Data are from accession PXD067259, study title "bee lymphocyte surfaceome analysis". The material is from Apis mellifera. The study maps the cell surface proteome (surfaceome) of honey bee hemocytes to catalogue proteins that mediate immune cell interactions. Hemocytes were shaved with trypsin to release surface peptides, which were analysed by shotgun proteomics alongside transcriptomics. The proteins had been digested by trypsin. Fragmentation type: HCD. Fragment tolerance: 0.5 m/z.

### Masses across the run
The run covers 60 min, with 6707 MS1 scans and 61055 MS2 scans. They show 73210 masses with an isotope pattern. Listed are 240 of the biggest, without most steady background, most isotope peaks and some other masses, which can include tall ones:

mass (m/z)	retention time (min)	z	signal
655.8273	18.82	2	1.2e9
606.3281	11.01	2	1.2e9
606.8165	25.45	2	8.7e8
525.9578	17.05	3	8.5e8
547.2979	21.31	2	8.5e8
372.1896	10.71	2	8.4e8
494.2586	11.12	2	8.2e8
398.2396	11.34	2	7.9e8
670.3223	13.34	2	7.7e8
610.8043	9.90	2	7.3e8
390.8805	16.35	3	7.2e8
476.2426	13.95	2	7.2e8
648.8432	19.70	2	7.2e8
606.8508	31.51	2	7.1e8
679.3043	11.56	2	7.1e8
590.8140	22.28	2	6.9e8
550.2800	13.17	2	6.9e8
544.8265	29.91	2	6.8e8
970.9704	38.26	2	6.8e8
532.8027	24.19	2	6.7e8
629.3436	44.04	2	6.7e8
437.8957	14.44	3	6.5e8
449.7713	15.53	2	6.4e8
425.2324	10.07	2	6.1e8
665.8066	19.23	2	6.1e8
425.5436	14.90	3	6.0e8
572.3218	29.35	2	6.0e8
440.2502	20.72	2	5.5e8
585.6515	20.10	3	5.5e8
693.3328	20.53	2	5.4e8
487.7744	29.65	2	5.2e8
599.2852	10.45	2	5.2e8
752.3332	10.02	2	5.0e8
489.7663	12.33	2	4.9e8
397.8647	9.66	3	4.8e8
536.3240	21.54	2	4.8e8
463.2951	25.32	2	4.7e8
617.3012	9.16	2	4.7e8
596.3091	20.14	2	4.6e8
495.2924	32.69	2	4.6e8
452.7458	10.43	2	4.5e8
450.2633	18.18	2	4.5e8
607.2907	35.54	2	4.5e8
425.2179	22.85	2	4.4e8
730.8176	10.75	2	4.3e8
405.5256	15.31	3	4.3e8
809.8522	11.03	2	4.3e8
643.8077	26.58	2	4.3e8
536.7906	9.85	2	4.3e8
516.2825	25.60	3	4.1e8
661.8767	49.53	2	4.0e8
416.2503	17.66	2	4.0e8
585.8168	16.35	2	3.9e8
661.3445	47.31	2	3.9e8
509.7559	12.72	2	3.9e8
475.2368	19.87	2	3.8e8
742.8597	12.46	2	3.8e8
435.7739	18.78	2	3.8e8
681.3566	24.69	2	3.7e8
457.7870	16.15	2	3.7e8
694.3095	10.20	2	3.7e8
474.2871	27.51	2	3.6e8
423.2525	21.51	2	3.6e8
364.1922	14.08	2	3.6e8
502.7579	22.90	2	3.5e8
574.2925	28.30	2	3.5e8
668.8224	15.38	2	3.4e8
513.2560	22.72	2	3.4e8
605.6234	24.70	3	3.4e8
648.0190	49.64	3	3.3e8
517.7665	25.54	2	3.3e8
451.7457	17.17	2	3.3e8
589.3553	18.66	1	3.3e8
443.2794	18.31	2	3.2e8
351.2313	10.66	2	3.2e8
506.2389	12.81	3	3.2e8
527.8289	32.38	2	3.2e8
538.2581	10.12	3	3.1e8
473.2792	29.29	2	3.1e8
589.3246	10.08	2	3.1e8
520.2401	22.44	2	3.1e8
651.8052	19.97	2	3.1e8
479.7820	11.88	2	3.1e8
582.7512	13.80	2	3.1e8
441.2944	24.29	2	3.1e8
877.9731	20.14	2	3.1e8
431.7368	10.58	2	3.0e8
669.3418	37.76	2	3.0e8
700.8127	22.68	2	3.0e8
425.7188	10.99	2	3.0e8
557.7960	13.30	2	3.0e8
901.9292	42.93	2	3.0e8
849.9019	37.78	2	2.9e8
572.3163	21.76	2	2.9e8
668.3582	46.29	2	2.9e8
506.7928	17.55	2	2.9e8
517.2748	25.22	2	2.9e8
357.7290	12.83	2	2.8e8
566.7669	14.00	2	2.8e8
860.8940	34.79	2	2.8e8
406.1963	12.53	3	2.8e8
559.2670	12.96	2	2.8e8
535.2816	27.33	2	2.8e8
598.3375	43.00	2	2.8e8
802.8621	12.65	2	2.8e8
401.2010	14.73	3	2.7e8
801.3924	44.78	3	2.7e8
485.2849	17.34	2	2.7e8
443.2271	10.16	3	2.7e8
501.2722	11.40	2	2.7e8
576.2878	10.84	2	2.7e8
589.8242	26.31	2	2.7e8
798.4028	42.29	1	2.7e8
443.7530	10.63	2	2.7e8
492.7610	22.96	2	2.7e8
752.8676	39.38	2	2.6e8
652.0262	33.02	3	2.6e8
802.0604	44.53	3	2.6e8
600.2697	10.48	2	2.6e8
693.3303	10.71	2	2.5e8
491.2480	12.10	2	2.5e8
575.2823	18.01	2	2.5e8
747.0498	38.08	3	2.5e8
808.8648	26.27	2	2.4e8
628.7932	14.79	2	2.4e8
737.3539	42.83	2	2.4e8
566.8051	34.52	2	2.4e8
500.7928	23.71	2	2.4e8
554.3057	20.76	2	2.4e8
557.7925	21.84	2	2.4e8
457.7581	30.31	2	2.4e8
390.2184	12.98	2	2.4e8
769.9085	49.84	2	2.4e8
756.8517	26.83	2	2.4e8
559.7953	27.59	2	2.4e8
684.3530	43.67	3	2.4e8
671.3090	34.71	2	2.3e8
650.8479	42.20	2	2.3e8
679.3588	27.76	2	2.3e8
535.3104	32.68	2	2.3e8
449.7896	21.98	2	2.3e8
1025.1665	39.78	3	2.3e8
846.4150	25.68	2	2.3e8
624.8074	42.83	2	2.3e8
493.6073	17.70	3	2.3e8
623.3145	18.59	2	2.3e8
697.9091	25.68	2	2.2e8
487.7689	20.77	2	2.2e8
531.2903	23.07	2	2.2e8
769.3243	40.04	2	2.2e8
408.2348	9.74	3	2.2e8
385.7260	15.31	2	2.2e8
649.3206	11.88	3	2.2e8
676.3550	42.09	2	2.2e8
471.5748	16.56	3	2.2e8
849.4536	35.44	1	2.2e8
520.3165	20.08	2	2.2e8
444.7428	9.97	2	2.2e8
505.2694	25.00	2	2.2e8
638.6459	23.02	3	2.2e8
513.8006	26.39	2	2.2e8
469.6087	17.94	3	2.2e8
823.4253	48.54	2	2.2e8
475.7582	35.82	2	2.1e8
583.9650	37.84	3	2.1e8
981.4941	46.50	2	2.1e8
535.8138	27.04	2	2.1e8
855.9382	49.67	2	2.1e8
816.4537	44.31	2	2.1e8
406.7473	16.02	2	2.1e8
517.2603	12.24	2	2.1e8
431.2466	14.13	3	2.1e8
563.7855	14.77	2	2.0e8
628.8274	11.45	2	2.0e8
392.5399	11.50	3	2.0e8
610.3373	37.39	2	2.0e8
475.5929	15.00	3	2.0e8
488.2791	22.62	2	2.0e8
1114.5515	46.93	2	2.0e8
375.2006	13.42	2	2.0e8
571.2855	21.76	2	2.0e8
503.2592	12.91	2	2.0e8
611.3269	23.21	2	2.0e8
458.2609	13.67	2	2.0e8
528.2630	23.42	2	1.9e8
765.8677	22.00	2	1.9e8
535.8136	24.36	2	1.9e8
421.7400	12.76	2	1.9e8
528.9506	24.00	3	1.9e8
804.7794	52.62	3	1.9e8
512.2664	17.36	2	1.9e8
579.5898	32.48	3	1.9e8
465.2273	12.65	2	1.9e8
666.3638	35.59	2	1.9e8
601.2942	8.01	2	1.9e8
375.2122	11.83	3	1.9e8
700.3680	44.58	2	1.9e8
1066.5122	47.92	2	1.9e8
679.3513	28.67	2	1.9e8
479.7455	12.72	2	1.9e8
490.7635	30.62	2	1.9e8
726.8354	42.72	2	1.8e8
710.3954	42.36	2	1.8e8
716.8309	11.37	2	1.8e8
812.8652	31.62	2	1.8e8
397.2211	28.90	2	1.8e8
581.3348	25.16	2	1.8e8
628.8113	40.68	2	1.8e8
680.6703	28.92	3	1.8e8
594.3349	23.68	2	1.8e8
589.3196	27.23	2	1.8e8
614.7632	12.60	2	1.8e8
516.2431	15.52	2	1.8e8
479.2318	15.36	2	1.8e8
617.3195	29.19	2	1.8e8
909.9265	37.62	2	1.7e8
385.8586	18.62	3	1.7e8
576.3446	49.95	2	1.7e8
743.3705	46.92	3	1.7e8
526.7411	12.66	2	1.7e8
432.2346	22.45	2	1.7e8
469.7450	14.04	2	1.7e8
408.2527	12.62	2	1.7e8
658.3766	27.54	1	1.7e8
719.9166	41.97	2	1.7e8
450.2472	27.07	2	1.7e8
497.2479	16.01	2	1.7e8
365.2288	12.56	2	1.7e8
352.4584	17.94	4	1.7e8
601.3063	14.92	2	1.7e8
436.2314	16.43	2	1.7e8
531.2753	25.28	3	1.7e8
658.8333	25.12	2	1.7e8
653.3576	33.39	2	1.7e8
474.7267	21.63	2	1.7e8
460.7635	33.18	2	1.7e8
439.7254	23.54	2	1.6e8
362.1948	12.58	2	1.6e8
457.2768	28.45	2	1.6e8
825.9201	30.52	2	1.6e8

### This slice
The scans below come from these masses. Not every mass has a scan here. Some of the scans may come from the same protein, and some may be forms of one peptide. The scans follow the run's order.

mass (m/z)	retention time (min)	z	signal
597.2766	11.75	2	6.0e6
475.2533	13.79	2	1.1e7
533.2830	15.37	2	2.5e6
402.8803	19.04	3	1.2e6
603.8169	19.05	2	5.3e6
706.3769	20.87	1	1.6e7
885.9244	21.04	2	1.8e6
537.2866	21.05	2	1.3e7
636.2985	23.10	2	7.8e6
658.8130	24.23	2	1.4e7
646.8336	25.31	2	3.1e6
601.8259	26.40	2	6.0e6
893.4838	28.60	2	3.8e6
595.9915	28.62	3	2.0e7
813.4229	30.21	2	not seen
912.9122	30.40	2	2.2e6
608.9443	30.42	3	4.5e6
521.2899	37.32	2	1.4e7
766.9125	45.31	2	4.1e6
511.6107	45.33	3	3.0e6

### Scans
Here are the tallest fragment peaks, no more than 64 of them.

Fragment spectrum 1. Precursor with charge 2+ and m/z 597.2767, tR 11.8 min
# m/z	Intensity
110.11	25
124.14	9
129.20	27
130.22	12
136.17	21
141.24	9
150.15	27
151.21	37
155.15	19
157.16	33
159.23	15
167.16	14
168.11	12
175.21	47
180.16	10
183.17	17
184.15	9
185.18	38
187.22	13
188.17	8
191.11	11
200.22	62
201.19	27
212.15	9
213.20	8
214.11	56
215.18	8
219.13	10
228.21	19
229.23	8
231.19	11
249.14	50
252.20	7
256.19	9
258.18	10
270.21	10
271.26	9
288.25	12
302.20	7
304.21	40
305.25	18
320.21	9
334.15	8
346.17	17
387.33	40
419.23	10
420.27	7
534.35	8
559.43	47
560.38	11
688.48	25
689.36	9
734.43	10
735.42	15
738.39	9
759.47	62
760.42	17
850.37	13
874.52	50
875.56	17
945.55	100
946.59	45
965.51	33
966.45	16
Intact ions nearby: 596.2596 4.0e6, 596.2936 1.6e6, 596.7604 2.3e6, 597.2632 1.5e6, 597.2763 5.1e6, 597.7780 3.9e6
Peaks accounted for: 175.21 y1 | 288.25 y2 | 387.33 y3 | 559.43 y5 | 688.48 y6 | 759.47 y7 | 874.52 y8 | 945.55 y9 | 249.14 b2 | 320.21 b3 | 157.16 y1-H2O | 270.21 y2-H2O | 231.19 b2-H2O | 302.20 b3-H2O | 560.38 y5+i | 689.36 y6+i | 760.42 y7+i | 875.56 y8+i | 946.59 y9+i
Putative peptide: TM(ox)ADAEGDVLR, 0.99
Source protein: Probable methylmalonate-semialdehyde/malonate-semialdehyde dehydrogenase [acylating], mitochondrial (409736, A0A7M7R454)

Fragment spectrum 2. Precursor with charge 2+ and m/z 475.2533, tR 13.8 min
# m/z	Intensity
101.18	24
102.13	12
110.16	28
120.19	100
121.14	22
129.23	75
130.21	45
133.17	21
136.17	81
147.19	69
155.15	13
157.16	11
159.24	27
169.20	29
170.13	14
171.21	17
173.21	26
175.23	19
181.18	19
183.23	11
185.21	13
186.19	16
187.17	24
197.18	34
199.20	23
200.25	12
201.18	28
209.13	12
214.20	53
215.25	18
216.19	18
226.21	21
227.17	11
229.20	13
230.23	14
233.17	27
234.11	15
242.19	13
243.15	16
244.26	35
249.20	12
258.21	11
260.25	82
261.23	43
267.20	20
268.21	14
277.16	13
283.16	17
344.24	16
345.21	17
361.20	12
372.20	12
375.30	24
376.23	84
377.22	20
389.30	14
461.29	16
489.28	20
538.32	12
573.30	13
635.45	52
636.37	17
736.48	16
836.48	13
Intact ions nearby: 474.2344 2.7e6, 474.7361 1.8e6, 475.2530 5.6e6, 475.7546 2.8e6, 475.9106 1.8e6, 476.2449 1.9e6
Peaks accounted for: 147.19 y1 | 260.25 y2 | 375.30 y3 | 538.32 y4 | 635.45 y5 | 736.48 y6 | 214.20 b2 | 129.23 y1-H2O | 197.18 b2-NH3 | 186.19 a2 | 136.17 Y immonium | 636.37 y5+i
Putative peptide: VNTPYDIK, 0.95
Source protein: Mannosyl-oligosaccharide glucosidase (LOC411730, A0A7M7GMC9)

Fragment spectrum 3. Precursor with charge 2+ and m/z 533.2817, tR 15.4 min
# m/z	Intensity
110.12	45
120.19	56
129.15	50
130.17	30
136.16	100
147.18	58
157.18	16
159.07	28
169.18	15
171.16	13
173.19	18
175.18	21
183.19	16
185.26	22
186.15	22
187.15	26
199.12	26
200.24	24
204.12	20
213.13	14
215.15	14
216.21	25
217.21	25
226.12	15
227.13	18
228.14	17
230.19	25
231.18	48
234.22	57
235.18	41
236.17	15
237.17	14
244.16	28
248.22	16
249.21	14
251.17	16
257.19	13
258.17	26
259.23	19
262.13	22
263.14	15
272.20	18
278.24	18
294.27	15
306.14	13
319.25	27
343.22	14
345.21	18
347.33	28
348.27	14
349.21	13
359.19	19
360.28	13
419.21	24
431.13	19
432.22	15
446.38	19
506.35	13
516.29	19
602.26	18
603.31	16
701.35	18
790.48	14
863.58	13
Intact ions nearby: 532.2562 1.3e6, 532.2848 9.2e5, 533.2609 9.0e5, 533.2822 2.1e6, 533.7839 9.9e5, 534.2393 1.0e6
Peaks accounted for: 147.18 y1 | 234.22 y2 | 347.33 y3 | 446.38 y4 | 790.48 y7 | 129.15 y1-H2O | 216.21 y2-H2O | 217.21 y2-NH3 | 258.17 b2-H2O | 359.19 b3-H2O | 602.26 b5-H2O | 701.35 b6-H2O | 248.22 a2 | 120.19 F immonium
Putative peptide: QFTNEVLSK, 0.95
Source protein: Glucose-6-phosphate isomerase (551154, A0A7M7RA26)

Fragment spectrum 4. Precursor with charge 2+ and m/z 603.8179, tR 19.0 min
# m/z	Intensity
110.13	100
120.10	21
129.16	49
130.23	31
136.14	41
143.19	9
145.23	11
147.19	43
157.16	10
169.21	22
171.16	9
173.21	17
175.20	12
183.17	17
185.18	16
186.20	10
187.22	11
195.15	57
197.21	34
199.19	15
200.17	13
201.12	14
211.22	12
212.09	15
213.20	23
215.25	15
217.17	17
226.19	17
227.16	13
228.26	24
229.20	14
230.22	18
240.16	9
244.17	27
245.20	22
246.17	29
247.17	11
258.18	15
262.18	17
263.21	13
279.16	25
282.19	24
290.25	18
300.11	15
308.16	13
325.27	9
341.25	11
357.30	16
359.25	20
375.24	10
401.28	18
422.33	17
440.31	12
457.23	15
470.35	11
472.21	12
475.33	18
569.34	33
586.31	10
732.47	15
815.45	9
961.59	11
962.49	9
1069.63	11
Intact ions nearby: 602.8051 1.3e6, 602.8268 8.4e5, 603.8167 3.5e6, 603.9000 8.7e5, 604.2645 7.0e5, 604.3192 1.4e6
Peaks accounted for: 147.19 y1 | 246.17 y2 | 475.33 y4 | 1069.63 y9 | 195.15 b2 | 308.16 b3 | 422.33 b4 | 569.34 b5 | 732.47 b6 | 961.59 b8 | 129.16 y1-H2O | 228.26 y2-H2O | 357.30 y3-NH3 | 290.25 b3-H2O | 815.45 b7-H2O | 120.10 F immonium | 136.14 Y immonium
Putative peptide: HGINFYTQVK, 0.99
Source protein: Probable methylmalonate-semialdehyde/malonate-semialdehyde dehydrogenase [acylating], mitochondrial (409736, A0A7M7R454)

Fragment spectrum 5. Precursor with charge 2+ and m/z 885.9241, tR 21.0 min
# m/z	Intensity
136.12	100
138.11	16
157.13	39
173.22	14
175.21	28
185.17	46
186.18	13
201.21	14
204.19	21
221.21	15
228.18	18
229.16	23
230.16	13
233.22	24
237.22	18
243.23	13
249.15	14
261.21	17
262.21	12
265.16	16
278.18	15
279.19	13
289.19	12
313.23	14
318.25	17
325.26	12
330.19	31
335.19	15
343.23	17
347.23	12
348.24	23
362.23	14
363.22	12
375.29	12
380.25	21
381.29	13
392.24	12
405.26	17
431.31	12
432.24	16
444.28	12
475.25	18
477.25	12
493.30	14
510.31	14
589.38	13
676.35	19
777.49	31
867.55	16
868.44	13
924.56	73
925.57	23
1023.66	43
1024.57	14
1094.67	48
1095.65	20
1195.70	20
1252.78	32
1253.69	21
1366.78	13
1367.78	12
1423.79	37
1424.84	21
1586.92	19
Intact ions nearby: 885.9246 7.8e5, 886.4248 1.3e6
Peaks accounted for: 175.21 y1 | 347.23 y3 | 475.25 y5 | 589.38 y6 | 676.35 y7 | 777.49 y8 | 924.56 y9 | 1023.66 y10 | 1094.67 y11 | 1195.70 y12 | 1252.78 y13 | 1366.78 y14 | 1423.79 y15 | 1586.92 y16 | 185.17 b2 | 348.24 b3 | 405.26 b4 | 1095.65 b11 | 228.18 y2-H2O | 229.16 y2-NH3 | 330.19 b3-H2O | 157.13 a2 | 136.12 Y immonium | 925.57 y9+i | 1024.57 y10+i | 1253.69 y13+i | 1367.78 y14+i | 1424.84 y15+i
Putative peptide: SPYGNGTAVFTSNGATAR, 0.99
Source protein: Probable methylmalonate-semialdehyde/malonate-semialdehyde dehydrogenase [acylating], mitochondrial (409736, A0A7M7R454)

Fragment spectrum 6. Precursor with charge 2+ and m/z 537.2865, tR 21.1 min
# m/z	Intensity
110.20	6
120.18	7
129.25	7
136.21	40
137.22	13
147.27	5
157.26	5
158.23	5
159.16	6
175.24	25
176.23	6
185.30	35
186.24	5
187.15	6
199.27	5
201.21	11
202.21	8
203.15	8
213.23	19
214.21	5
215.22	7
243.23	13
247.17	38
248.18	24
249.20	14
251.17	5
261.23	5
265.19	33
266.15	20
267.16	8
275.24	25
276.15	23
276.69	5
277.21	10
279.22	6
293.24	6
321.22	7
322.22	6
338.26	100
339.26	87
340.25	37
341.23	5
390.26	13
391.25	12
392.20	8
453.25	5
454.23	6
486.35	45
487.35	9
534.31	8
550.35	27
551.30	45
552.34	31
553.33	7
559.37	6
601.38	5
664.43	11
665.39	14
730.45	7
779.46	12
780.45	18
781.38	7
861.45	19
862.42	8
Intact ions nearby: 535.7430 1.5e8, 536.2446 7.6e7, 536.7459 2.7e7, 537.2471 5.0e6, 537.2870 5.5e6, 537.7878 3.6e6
Peaks accounted for: 175.24 y1 | 486.35 y4 | 601.38 y5 | 730.45 y6 | 861.45 y7 | 213.23 b2 | 157.26 y1-H2O | 185.30 a2 | 487.35 y4+i | 862.42 y7+i
Putative peptide: IVMEDPTLR, 0.80
Source protein: Mannosyl-oligosaccharide glucosidase (LOC411730, A0A7M7GMC9), if the peptide is right

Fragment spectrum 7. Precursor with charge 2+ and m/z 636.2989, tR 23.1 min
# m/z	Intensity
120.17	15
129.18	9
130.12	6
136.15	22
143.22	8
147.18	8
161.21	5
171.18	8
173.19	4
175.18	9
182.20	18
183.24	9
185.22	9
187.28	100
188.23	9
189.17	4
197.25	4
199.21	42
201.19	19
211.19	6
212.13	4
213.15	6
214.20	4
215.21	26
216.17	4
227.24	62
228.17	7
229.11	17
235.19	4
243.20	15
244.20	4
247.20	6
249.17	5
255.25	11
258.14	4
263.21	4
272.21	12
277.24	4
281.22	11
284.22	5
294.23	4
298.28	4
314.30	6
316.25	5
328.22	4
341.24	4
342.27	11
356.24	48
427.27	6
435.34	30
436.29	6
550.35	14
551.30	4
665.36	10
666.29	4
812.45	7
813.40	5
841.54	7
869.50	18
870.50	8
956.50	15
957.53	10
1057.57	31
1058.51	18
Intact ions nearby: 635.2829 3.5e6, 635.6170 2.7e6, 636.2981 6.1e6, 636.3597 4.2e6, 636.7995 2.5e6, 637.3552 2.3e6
Peaks accounted for: 175.18 y1 | 272.21 y2 | 435.34 y3 | 550.35 y4 | 665.36 y5 | 812.45 y6 | 869.50 y7 | 956.50 y8 | 1057.57 y9 | 215.21 b2 | 316.25 b3 | 255.25 y2-NH3 | 197.25 b2-H2O | 298.28 b3-H2O | 187.28 a2 | 120.17 F immonium | 136.15 Y immonium | 436.29 y3+i | 551.30 y4+i | 666.29 y5+i | 813.40 y6+i | 870.50 y7+i | 957.53 y8+i | 1058.51 y9+i
Putative peptide: TLTSGFDDYPR, 0.99
Source protein: Mannosyl-oligosaccharide glucosidase (LOC411730, A0A7M7GMC9)

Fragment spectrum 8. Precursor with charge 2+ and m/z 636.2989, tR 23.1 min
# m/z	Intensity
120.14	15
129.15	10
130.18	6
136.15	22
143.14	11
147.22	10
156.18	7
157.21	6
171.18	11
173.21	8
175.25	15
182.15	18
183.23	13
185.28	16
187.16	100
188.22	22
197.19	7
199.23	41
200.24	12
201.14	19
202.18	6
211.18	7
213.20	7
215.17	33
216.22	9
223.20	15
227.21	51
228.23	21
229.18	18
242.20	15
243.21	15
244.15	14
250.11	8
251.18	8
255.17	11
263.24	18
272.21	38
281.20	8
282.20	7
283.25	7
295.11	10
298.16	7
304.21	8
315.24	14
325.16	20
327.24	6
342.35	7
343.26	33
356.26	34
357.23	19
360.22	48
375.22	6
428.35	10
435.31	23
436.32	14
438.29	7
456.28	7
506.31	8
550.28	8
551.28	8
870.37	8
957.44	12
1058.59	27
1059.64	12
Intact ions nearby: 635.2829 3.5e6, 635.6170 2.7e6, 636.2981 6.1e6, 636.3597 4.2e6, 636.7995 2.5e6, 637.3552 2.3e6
The same precursor as scan 7 and at about the same time. Shared peaks include scan 7's b2, y1, y2, y3 and y4.
Peaks accounted for: 175.25 y1 | 272.21 y2 | 435.31 y3 | 550.28 y4 | 215.17 b2 | 255.17 y2-NH3 | 197.19 b2-H2O | 298.16 b3-H2O | 187.16 a2 | 375.22 a4 | 120.14 F immonium | 136.15 Y immonium
Putative peptide: TLTSGFDDYPR, 0.99
Source protein: Mannosyl-oligosaccharide glucosidase (LOC411730, A0A7M7GMC9)

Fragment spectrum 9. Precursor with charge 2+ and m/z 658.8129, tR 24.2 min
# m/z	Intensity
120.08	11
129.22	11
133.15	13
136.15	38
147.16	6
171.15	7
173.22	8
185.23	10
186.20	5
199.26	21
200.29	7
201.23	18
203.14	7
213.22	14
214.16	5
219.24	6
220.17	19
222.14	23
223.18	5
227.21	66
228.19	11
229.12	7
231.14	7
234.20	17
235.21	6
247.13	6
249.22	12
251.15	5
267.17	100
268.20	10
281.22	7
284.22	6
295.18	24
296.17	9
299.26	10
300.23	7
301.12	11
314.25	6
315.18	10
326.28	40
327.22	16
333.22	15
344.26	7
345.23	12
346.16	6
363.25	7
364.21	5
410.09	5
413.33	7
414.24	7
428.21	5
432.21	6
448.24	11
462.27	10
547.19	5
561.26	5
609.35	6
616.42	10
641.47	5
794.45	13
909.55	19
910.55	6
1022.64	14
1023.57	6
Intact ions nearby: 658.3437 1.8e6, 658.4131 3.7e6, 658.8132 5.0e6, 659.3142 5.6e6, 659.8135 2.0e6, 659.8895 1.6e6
Peaks accounted for: 147.16 y1 | 234.20 y2 | 363.25 y3 | 462.27 y4 | 609.35 y5 | 794.45 y7 | 909.55 y8 | 1022.64 y9 | 295.18 b2 | 129.22 y1-H2O | 345.23 y3-H2O | 267.17 a2 | 120.08 F immonium | 136.15 Y immonium | 910.55 y8+i | 1023.57 y9+i
Putative peptide: MYIDGQFVESK, 0.99
Source protein: Probable methylmalonate-semialdehyde/malonate-semialdehyde dehydrogenase [acylating], mitochondrial (409736, A0A7M7R454)

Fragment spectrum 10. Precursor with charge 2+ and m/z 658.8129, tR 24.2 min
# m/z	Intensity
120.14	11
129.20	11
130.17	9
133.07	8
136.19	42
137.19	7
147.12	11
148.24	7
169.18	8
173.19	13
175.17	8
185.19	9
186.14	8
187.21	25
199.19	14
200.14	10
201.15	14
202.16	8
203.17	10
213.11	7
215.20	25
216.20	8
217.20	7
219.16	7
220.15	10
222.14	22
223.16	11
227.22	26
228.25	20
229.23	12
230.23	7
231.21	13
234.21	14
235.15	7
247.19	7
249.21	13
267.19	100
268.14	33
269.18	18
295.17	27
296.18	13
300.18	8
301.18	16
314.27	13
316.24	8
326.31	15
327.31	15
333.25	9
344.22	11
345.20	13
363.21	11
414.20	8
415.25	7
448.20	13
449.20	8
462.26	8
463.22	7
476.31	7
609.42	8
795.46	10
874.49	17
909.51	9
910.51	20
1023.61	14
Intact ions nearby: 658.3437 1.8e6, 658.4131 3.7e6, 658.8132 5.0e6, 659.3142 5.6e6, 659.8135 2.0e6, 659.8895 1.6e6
The same precursor as scan 9 and at about the same time. The peaks in common include that scan's b2, y1, y2, y3, y4, y5 and y8.
Peaks accounted for: 147.12 y1 | 234.21 y2 | 363.21 y3 | 462.26 y4 | 609.42 y5 | 909.51 y8 | 295.17 b2 | 129.20 y1-H2O | 345.20 y3-H2O | 267.19 a2 | 120.14 F immonium | 136.19 Y immonium
Putative peptide: MYIDGQFVESK, 0.99
Source protein: Probable methylmalonate-semialdehyde/malonate-semialdehyde dehydrogenase [acylating], mitochondrial (409736, A0A7M7R454)

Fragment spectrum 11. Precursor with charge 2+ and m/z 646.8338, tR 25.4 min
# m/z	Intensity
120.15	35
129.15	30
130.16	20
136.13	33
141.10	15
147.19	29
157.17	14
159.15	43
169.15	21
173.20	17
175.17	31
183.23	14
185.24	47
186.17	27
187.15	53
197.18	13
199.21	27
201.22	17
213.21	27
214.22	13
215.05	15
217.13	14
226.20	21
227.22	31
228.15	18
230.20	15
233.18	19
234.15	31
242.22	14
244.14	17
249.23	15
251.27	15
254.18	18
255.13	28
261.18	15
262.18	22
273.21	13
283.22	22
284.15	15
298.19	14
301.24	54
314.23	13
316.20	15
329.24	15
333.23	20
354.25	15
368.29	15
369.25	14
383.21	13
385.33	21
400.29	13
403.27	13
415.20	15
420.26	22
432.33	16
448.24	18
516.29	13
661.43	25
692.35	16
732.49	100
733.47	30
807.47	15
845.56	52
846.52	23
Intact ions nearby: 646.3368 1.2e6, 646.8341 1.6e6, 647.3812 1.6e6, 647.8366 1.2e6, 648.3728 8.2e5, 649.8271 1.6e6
Peaks accounted for: 175.17 y1 | 333.23 y3 | 432.33 y4 | 661.43 y6 | 732.49 y7 | 845.56 y8 | 187.15 b2 | 301.24 b3 | 448.24 b4 | 157.17 y1-H2O | 316.20 y3-NH3 | 169.15 b2-H2O | 283.22 b3-H2O | 159.15 a2 | 273.21 a3 | 420.26 a4 | 120.15 F immonium | 846.52 y8+i
Putative peptide: DANFIATQVTGR, 0.99
Source protein: Mannosyl-oligosaccharide glucosidase (LOC411730, A0A7M7GMC9)

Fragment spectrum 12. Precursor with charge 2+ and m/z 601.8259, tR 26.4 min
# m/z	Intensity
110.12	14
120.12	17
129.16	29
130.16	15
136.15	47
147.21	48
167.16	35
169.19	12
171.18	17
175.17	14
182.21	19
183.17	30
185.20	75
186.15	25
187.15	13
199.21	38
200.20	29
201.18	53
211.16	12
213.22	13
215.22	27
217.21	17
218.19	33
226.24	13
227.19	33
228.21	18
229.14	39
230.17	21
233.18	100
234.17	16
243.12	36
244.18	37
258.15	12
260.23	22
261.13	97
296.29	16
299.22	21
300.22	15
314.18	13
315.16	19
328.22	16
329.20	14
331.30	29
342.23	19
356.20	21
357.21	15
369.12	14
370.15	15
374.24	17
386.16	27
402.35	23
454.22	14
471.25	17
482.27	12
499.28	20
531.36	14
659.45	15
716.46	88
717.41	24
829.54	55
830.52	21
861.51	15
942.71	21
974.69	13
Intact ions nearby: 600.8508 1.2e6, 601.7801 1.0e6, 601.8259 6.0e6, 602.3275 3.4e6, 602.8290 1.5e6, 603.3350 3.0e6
Peaks accounted for: 147.21 y1 | 218.19 y2 | 331.30 y3 | 402.35 y4 | 531.36 y5 | 659.45 y6 | 716.46 y7 | 829.54 y8 | 942.71 y9 | 261.13 b2 | 374.24 b3 | 129.16 y1-H2O | 201.18 y2-NH3 | 243.12 b2-H2O | 356.20 b3-H2O | 233.18 a2 | 717.41 y7+i | 830.52 y8+i
Putative peptide: EMILGQEALAK, 0.99
Source protein: Mannosyl-oligosaccharide glucosidase (LOC411730, A0A7M7GMC9)

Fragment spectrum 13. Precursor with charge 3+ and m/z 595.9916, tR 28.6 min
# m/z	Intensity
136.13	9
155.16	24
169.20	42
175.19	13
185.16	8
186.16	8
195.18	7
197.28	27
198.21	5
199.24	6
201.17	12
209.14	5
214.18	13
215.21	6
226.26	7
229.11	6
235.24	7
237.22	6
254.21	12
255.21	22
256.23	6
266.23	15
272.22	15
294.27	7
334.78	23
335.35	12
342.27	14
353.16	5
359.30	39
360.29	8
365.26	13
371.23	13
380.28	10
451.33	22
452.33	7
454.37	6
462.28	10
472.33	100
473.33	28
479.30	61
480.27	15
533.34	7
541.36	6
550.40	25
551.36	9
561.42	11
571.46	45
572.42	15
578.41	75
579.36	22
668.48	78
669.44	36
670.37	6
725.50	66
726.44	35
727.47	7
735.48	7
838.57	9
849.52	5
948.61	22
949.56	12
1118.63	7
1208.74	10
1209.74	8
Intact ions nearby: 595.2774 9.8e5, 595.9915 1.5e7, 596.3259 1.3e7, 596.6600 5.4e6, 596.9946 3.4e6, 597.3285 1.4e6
Peaks accounted for: 175.19 y1 | 272.22 y2 | 359.30 y3 | 472.33 y4 | 571.46 y5 | 668.48 y6 | 334.78 y6^2 | 725.50 y7 | 838.57 y8 | 1208.74 y12 | 214.18 b2 | 342.27 b4 | 479.30 b5 | 578.41 b6 | 948.61 b10 | 1118.63 b12 | 254.21 y2-H2O | 255.21 y2-NH3 | 454.37 y4-H2O | 462.28 b5-NH3 | 561.42 b6-NH3 | 186.16 a2 | 451.33 a5 | 550.40 a6 | 360.29 y3+i | 473.33 y4+i | 480.27 b5+i | 572.42 y5+i | 579.36 b6+i | 669.44 y6+i | 726.44 y7+i | 949.56 b10+i | 1209.74 y12+i
Putative peptide: VNAGHVPGTDLGPVISPR, 0.99
Source protein: Probable methylmalonate-semialdehyde/malonate-semialdehyde dehydrogenase [acylating], mitochondrial (409736, A0A7M7R454)

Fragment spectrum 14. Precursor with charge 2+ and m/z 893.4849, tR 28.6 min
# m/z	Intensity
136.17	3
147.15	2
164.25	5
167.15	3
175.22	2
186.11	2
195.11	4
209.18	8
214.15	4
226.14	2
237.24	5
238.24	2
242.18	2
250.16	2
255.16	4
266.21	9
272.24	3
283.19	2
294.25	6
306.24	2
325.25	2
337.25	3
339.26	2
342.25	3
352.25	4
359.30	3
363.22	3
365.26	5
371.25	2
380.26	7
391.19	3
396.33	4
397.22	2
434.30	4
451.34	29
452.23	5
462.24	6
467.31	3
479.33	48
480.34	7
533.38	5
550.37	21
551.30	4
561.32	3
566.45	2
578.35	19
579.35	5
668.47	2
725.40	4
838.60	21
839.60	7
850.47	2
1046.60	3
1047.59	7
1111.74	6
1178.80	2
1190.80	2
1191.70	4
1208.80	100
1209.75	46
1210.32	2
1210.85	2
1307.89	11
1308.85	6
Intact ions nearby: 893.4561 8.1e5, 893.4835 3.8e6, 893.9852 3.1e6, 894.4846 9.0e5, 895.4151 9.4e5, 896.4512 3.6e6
Same neutral mass as scan 13, at another charge and at about the same time. The peaks in common include that scan's b6, y1, y2, y3, y6, y7, y8 and y12.
Peaks accounted for: 175.22 y1 | 272.24 y2 | 359.30 y3 | 668.47 y6 | 725.40 y7 | 838.60 y8 | 1111.74 y11 | 1208.80 y12 | 1307.89 y13 | 214.15 b2 | 479.33 b5 | 578.35 b6 | 255.16 y2-NH3 | 1190.80 y12-H2O | 1191.70 y12-NH3 | 325.25 b4-NH3 | 462.24 b5-NH3 | 561.32 b6-NH3 | 451.34 a5 | 550.37 a6 | 480.34 b5+i | 579.35 b6+i | 839.60 y8+i | 1209.75 y12+i | 1308.85 y13+i
Putative peptide: VNAGHVPGTDLGPVISPR, 0.99
Source protein: Probable methylmalonate-semialdehyde/malonate-semialdehyde dehydrogenase [acylating], mitochondrial (409736, A0A7M7R454)

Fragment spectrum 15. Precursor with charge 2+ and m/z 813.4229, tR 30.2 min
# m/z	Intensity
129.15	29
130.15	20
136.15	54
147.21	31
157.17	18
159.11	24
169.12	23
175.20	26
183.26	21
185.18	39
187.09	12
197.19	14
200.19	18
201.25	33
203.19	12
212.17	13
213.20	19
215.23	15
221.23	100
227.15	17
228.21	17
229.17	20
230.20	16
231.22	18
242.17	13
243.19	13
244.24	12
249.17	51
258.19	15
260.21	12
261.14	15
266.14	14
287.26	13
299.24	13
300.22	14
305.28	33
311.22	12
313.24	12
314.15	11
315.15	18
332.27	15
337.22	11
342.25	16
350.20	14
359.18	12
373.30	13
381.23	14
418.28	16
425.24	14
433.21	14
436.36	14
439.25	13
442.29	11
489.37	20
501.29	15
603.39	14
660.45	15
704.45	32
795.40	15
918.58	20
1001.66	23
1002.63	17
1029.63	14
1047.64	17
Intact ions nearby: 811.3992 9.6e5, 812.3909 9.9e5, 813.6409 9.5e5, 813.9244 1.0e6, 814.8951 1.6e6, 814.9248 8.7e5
Peaks accounted for: 147.21 y1 | 305.28 y3 | 418.28 y4 | 489.37 y5 | 603.39 y6 | 704.45 y7 | 918.58 y9 | 1047.64 y10 | 249.17 b2 | 350.20 b3 | 129.15 y1-H2O | 200.19 y2-H2O | 287.26 y3-H2O | 1029.63 y10-H2O | 231.22 b2-H2O | 332.27 b3-H2O | 433.21 b4-H2O | 221.23 a2
Putative peptide: TFTTQETITNAISAK, 0.99
Source protein: Glucose-6-phosphate isomerase (551154, A0A7M7RA26)

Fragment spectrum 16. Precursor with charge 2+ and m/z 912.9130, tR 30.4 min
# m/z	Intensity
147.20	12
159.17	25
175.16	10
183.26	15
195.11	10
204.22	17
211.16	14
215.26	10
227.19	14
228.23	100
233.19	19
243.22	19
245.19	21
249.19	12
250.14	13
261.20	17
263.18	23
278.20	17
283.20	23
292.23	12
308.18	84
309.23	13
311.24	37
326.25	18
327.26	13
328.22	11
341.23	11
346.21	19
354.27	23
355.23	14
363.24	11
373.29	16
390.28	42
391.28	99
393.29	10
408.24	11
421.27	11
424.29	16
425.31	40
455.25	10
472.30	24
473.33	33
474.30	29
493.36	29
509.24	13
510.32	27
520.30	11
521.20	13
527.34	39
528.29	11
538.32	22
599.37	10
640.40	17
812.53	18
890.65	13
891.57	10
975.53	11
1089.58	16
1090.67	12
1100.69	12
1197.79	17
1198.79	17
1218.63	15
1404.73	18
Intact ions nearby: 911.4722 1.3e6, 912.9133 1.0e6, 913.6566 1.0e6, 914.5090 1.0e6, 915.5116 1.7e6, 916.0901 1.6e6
Peaks accounted for: 147.20 y1 | 204.22 y2 | 390.28 y4 | 527.34 y5 | 640.40 y6 | 812.53 y8 | 975.53 y9 | 1089.58 y10 | 1218.63 y11 | 1404.73 y12 | 308.18 b3 | 421.27 b4 | 373.29 y4-NH3 | 510.32 y5-NH3 | 393.29 a4 | 159.17 W immonium | 528.29 y5+i | 1090.67 y10+i
Putative peptide: SGYIWENYGDIHGEGK, 0.99
Source protein: Mannosyl-oligosaccharide glucosidase (LOC411730, A0A7M7GMC9)

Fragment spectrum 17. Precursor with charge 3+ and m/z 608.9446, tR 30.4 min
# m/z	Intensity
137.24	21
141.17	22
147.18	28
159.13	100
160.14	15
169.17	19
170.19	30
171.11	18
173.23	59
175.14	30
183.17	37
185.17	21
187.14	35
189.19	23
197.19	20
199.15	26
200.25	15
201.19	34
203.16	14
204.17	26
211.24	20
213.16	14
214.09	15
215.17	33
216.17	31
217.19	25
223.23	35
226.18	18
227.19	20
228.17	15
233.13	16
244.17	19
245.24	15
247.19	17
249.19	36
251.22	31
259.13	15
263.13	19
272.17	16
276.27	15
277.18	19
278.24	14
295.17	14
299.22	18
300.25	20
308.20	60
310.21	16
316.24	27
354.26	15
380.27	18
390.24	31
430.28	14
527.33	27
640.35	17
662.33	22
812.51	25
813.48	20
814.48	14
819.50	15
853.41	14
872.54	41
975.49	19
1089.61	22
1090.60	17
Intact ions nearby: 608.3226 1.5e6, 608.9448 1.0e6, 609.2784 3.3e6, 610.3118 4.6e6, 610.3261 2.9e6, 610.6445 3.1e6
Same neutral mass as scan 16, in a different charge state and at about the same time. Recurring here: scan 16's y1, y2, y4, y5, y6, y8, y9 and y10.
Peaks accounted for: 147.18 y1 | 204.17 y2 | 390.24 y4 | 527.33 y5 | 640.35 y6 | 812.51 y8 | 975.49 y9 | 1089.61 y10 | 308.20 b3 | 187.14 y2-NH3 | 316.24 y3-NH3 | 159.13 W immonium | 1090.60 y10+i
Putative peptide: SGYIWENYGDIHGEGK, 0.99
Source protein: Mannosyl-oligosaccharide glucosidase (LOC411730, A0A7M7GMC9)

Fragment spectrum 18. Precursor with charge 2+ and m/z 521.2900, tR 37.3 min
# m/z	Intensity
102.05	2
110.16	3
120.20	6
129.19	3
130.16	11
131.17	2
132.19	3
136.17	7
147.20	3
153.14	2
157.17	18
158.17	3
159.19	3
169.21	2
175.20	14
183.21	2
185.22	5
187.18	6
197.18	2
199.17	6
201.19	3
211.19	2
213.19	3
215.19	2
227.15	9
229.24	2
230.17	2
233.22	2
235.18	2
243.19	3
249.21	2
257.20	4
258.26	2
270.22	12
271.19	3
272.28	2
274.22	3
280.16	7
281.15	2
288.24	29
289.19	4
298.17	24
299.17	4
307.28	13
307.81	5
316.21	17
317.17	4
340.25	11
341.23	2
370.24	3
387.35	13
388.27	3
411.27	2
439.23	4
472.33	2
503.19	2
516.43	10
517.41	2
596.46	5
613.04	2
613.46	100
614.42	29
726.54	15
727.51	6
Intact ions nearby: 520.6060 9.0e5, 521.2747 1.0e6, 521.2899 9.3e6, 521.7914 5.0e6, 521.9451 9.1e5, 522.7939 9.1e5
Peaks accounted for: 175.20 y1 | 274.22 y2 | 387.35 y3 | 516.43 y4 | 613.46 y5 | 307.28 y5^2 | 726.54 y6 | 316.21 b2 | 157.17 y1-H2O | 257.20 y2-NH3 | 596.46 y5-NH3 | 298.17 b2-H2O | 411.27 b3-H2O | 288.24 a2 | 159.19 W immonium | 388.27 y3+i | 517.41 y4+i | 614.42 y5+i | 727.51 y6+i
Putative peptide: EWIPELVR, 0.99
Source protein: Probable methylmalonate-semialdehyde/malonate-semialdehyde dehydrogenase [acylating], mitochondrial (409736, A0A7M7R454)

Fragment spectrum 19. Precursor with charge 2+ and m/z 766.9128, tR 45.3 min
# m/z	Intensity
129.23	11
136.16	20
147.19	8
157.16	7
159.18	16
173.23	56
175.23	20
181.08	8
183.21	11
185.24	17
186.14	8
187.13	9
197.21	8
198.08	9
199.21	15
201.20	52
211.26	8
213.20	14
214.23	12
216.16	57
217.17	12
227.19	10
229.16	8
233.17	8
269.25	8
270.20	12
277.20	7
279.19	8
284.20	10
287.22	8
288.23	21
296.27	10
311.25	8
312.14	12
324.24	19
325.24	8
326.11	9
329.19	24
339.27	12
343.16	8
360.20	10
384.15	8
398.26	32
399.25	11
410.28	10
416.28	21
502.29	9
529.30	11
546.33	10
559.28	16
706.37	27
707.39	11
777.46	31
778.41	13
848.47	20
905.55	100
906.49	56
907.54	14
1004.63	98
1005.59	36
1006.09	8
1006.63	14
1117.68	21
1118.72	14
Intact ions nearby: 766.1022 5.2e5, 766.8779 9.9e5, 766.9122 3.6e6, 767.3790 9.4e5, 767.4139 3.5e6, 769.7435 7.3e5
Peaks accounted for: 175.23 y1 | 360.20 y3 | 502.29 y5 | 559.28 y6 | 706.37 y7 | 777.46 y8 | 848.47 y9 | 905.55 y10 | 1004.63 y11 | 1117.68 y12 | 201.20 b2 | 288.23 b3 | 416.28 b4 | 529.30 b5 | 157.16 y1-H2O | 343.16 y3-NH3 | 183.21 b2-H2O | 270.20 b3-H2O | 398.26 b4-H2O | 173.23 a2 | 707.39 y7+i | 778.41 y8+i | 906.49 y10+i | 1005.59 y11+i | 1118.72 y12+i
Putative peptide: SISQIVGAAFGAAGQR, 0.99
Source protein: Probable methylmalonate-semialdehyde/malonate-semialdehyde dehydrogenase [acylating], mitochondrial (409736, A0A7M7R454)

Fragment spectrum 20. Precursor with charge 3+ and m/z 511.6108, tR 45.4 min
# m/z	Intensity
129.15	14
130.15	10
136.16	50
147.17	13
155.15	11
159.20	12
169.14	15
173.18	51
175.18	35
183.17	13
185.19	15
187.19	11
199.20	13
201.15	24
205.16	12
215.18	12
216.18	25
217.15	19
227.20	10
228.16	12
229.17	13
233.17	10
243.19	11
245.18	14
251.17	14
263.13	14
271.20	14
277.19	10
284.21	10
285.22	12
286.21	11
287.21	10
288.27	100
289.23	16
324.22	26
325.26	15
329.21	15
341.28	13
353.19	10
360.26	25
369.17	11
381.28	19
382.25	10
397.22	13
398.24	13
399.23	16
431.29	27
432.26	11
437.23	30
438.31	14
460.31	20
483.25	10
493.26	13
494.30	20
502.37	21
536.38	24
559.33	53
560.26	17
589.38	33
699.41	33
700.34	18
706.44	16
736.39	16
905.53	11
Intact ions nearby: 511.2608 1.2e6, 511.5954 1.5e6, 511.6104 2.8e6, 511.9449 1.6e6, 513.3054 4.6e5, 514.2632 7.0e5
Same neutral mass as scan 19, at another charge and at about the same time. Shared peaks include that scan's b2, b3, y1, y3, y5, y6, y7 and y10.
Peaks accounted for: 175.18 y1 | 360.26 y3 | 431.29 y4 | 216.18 y4^2 | 502.37 y5 | 559.33 y6 | 706.44 y7 | 905.53 y10 | 201.15 b2 | 288.27 b3 | 285.22 y2-H2O | 183.17 b2-H2O | 398.24 b4-H2O | 399.23 b4-NH3 | 173.18 a2 | 560.26 y6+i
Putative peptide: SISQIVGAAFGAAGQR, 0.99
Source protein: Probable methylmalonate-semialdehyde/malonate-semialdehyde dehydrogenase [acylating], mitochondrial (409736, A0A7M7R454)

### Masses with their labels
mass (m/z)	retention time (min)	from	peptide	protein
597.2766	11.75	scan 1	TM(ox)ADAEGDVLR	Probable methylmalonate-semialdehyde/malonate-semialdehyde dehydrogenase [acylating], mitochondrial (A0A7M7R454)
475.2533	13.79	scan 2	VNTPYDIK	Mannosyl-oligosaccharide glucosidase (A0A7M7GMC9)
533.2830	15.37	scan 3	QFTNEVLSK	Glucose-6-phosphate isomerase (A0A7M7RA26)
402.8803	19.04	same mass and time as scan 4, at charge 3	HGINFYTQVK	Probable methylmalonate-semialdehyde/malonate-semialdehyde dehydrogenase [acylating], mitochondrial (A0A7M7R454)
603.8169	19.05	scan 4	HGINFYTQVK	Probable methylmalonate-semialdehyde/malonate-semialdehyde dehydrogenase [acylating], mitochondrial (A0A7M7R454)
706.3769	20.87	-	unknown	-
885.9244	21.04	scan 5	SPYGNGTAVFTSNGATAR	Probable methylmalonate-semialdehyde/malonate-semialdehyde dehydrogenase [acylating], mitochondrial (A0A7M7R454)
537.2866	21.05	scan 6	IVMEDPTLR (uncertain)	Mannosyl-oligosaccharide glucosidase (A0A7M7GMC9), if the peptide is right
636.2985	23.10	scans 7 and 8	TLTSGFDDYPR	Mannosyl-oligosaccharide glucosidase (A0A7M7GMC9)
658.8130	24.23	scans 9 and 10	MYIDGQFVESK	Probable methylmalonate-semialdehyde/malonate-semialdehyde dehydrogenase [acylating], mitochondrial (A0A7M7R454)
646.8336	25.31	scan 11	DANFIATQVTGR	Mannosyl-oligosaccharide glucosidase (A0A7M7GMC9)
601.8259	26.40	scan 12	EMILGQEALAK	Mannosyl-oligosaccharide glucosidase (A0A7M7GMC9)
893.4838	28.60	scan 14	VNAGHVPGTDLGPVISPR	Probable methylmalonate-semialdehyde/malonate-semialdehyde dehydrogenase [acylating], mitochondrial (A0A7M7R454)
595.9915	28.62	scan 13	VNAGHVPGTDLGPVISPR	Probable methylmalonate-semialdehyde/malonate-semialdehyde dehydrogenase [acylating], mitochondrial (A0A7M7R454)
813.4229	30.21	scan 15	TFTTQETITNAISAK	Glucose-6-phosphate isomerase (A0A7M7RA26)
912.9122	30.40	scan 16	SGYIWENYGDIHGEGK	Mannosyl-oligosaccharide glucosidase (A0A7M7GMC9)
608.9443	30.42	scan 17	SGYIWENYGDIHGEGK	Mannosyl-oligosaccharide glucosidase (A0A7M7GMC9)
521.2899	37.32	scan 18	EWIPELVR	Probable methylmalonate-semialdehyde/malonate-semialdehyde dehydrogenase [acylating], mitochondrial (A0A7M7R454)
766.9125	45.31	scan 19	SISQIVGAAFGAAGQR	Probable methylmalonate-semialdehyde/malonate-semialdehyde dehydrogenase [acylating], mitochondrial (A0A7M7R454)
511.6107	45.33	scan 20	SISQIVGAAFGAAGQR	Probable methylmalonate-semialdehyde/malonate-semialdehyde dehydrogenase [acylating], mitochondrial (A0A7M7R454)

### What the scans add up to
- Scans 1, 4, 5, 9, 10, 13, 14, 18, 19 and 20: 7 peptides of Probable methylmalonate-semialdehyde/malonate-semialdehyde dehydrogenase [acylating], mitochondrial (409736, A0A7M7R454). These scans cover residues 28-38, 116-126, 287-302, 317-324, 331-348, 427-444 and 487-496 of its 520 residues.
- Scans 2, 7, 8, 11, 12, 16 and 17: 5 peptides of Mannosyl-oligosaccharide glucosidase (LOC411730, A0A7M7GMC9). These scans cover residues 56-63, 289-300, 449-459, 543-553 and 774-789 of its 809 residues. Scan 6 may belong here too.
- Scans 3 and 15: 2 peptides of Glucose-6-phosphate isomerase (551154, A0A7M7RA26). These scans cover residues 135-143 and 215-229 of its 557 residues.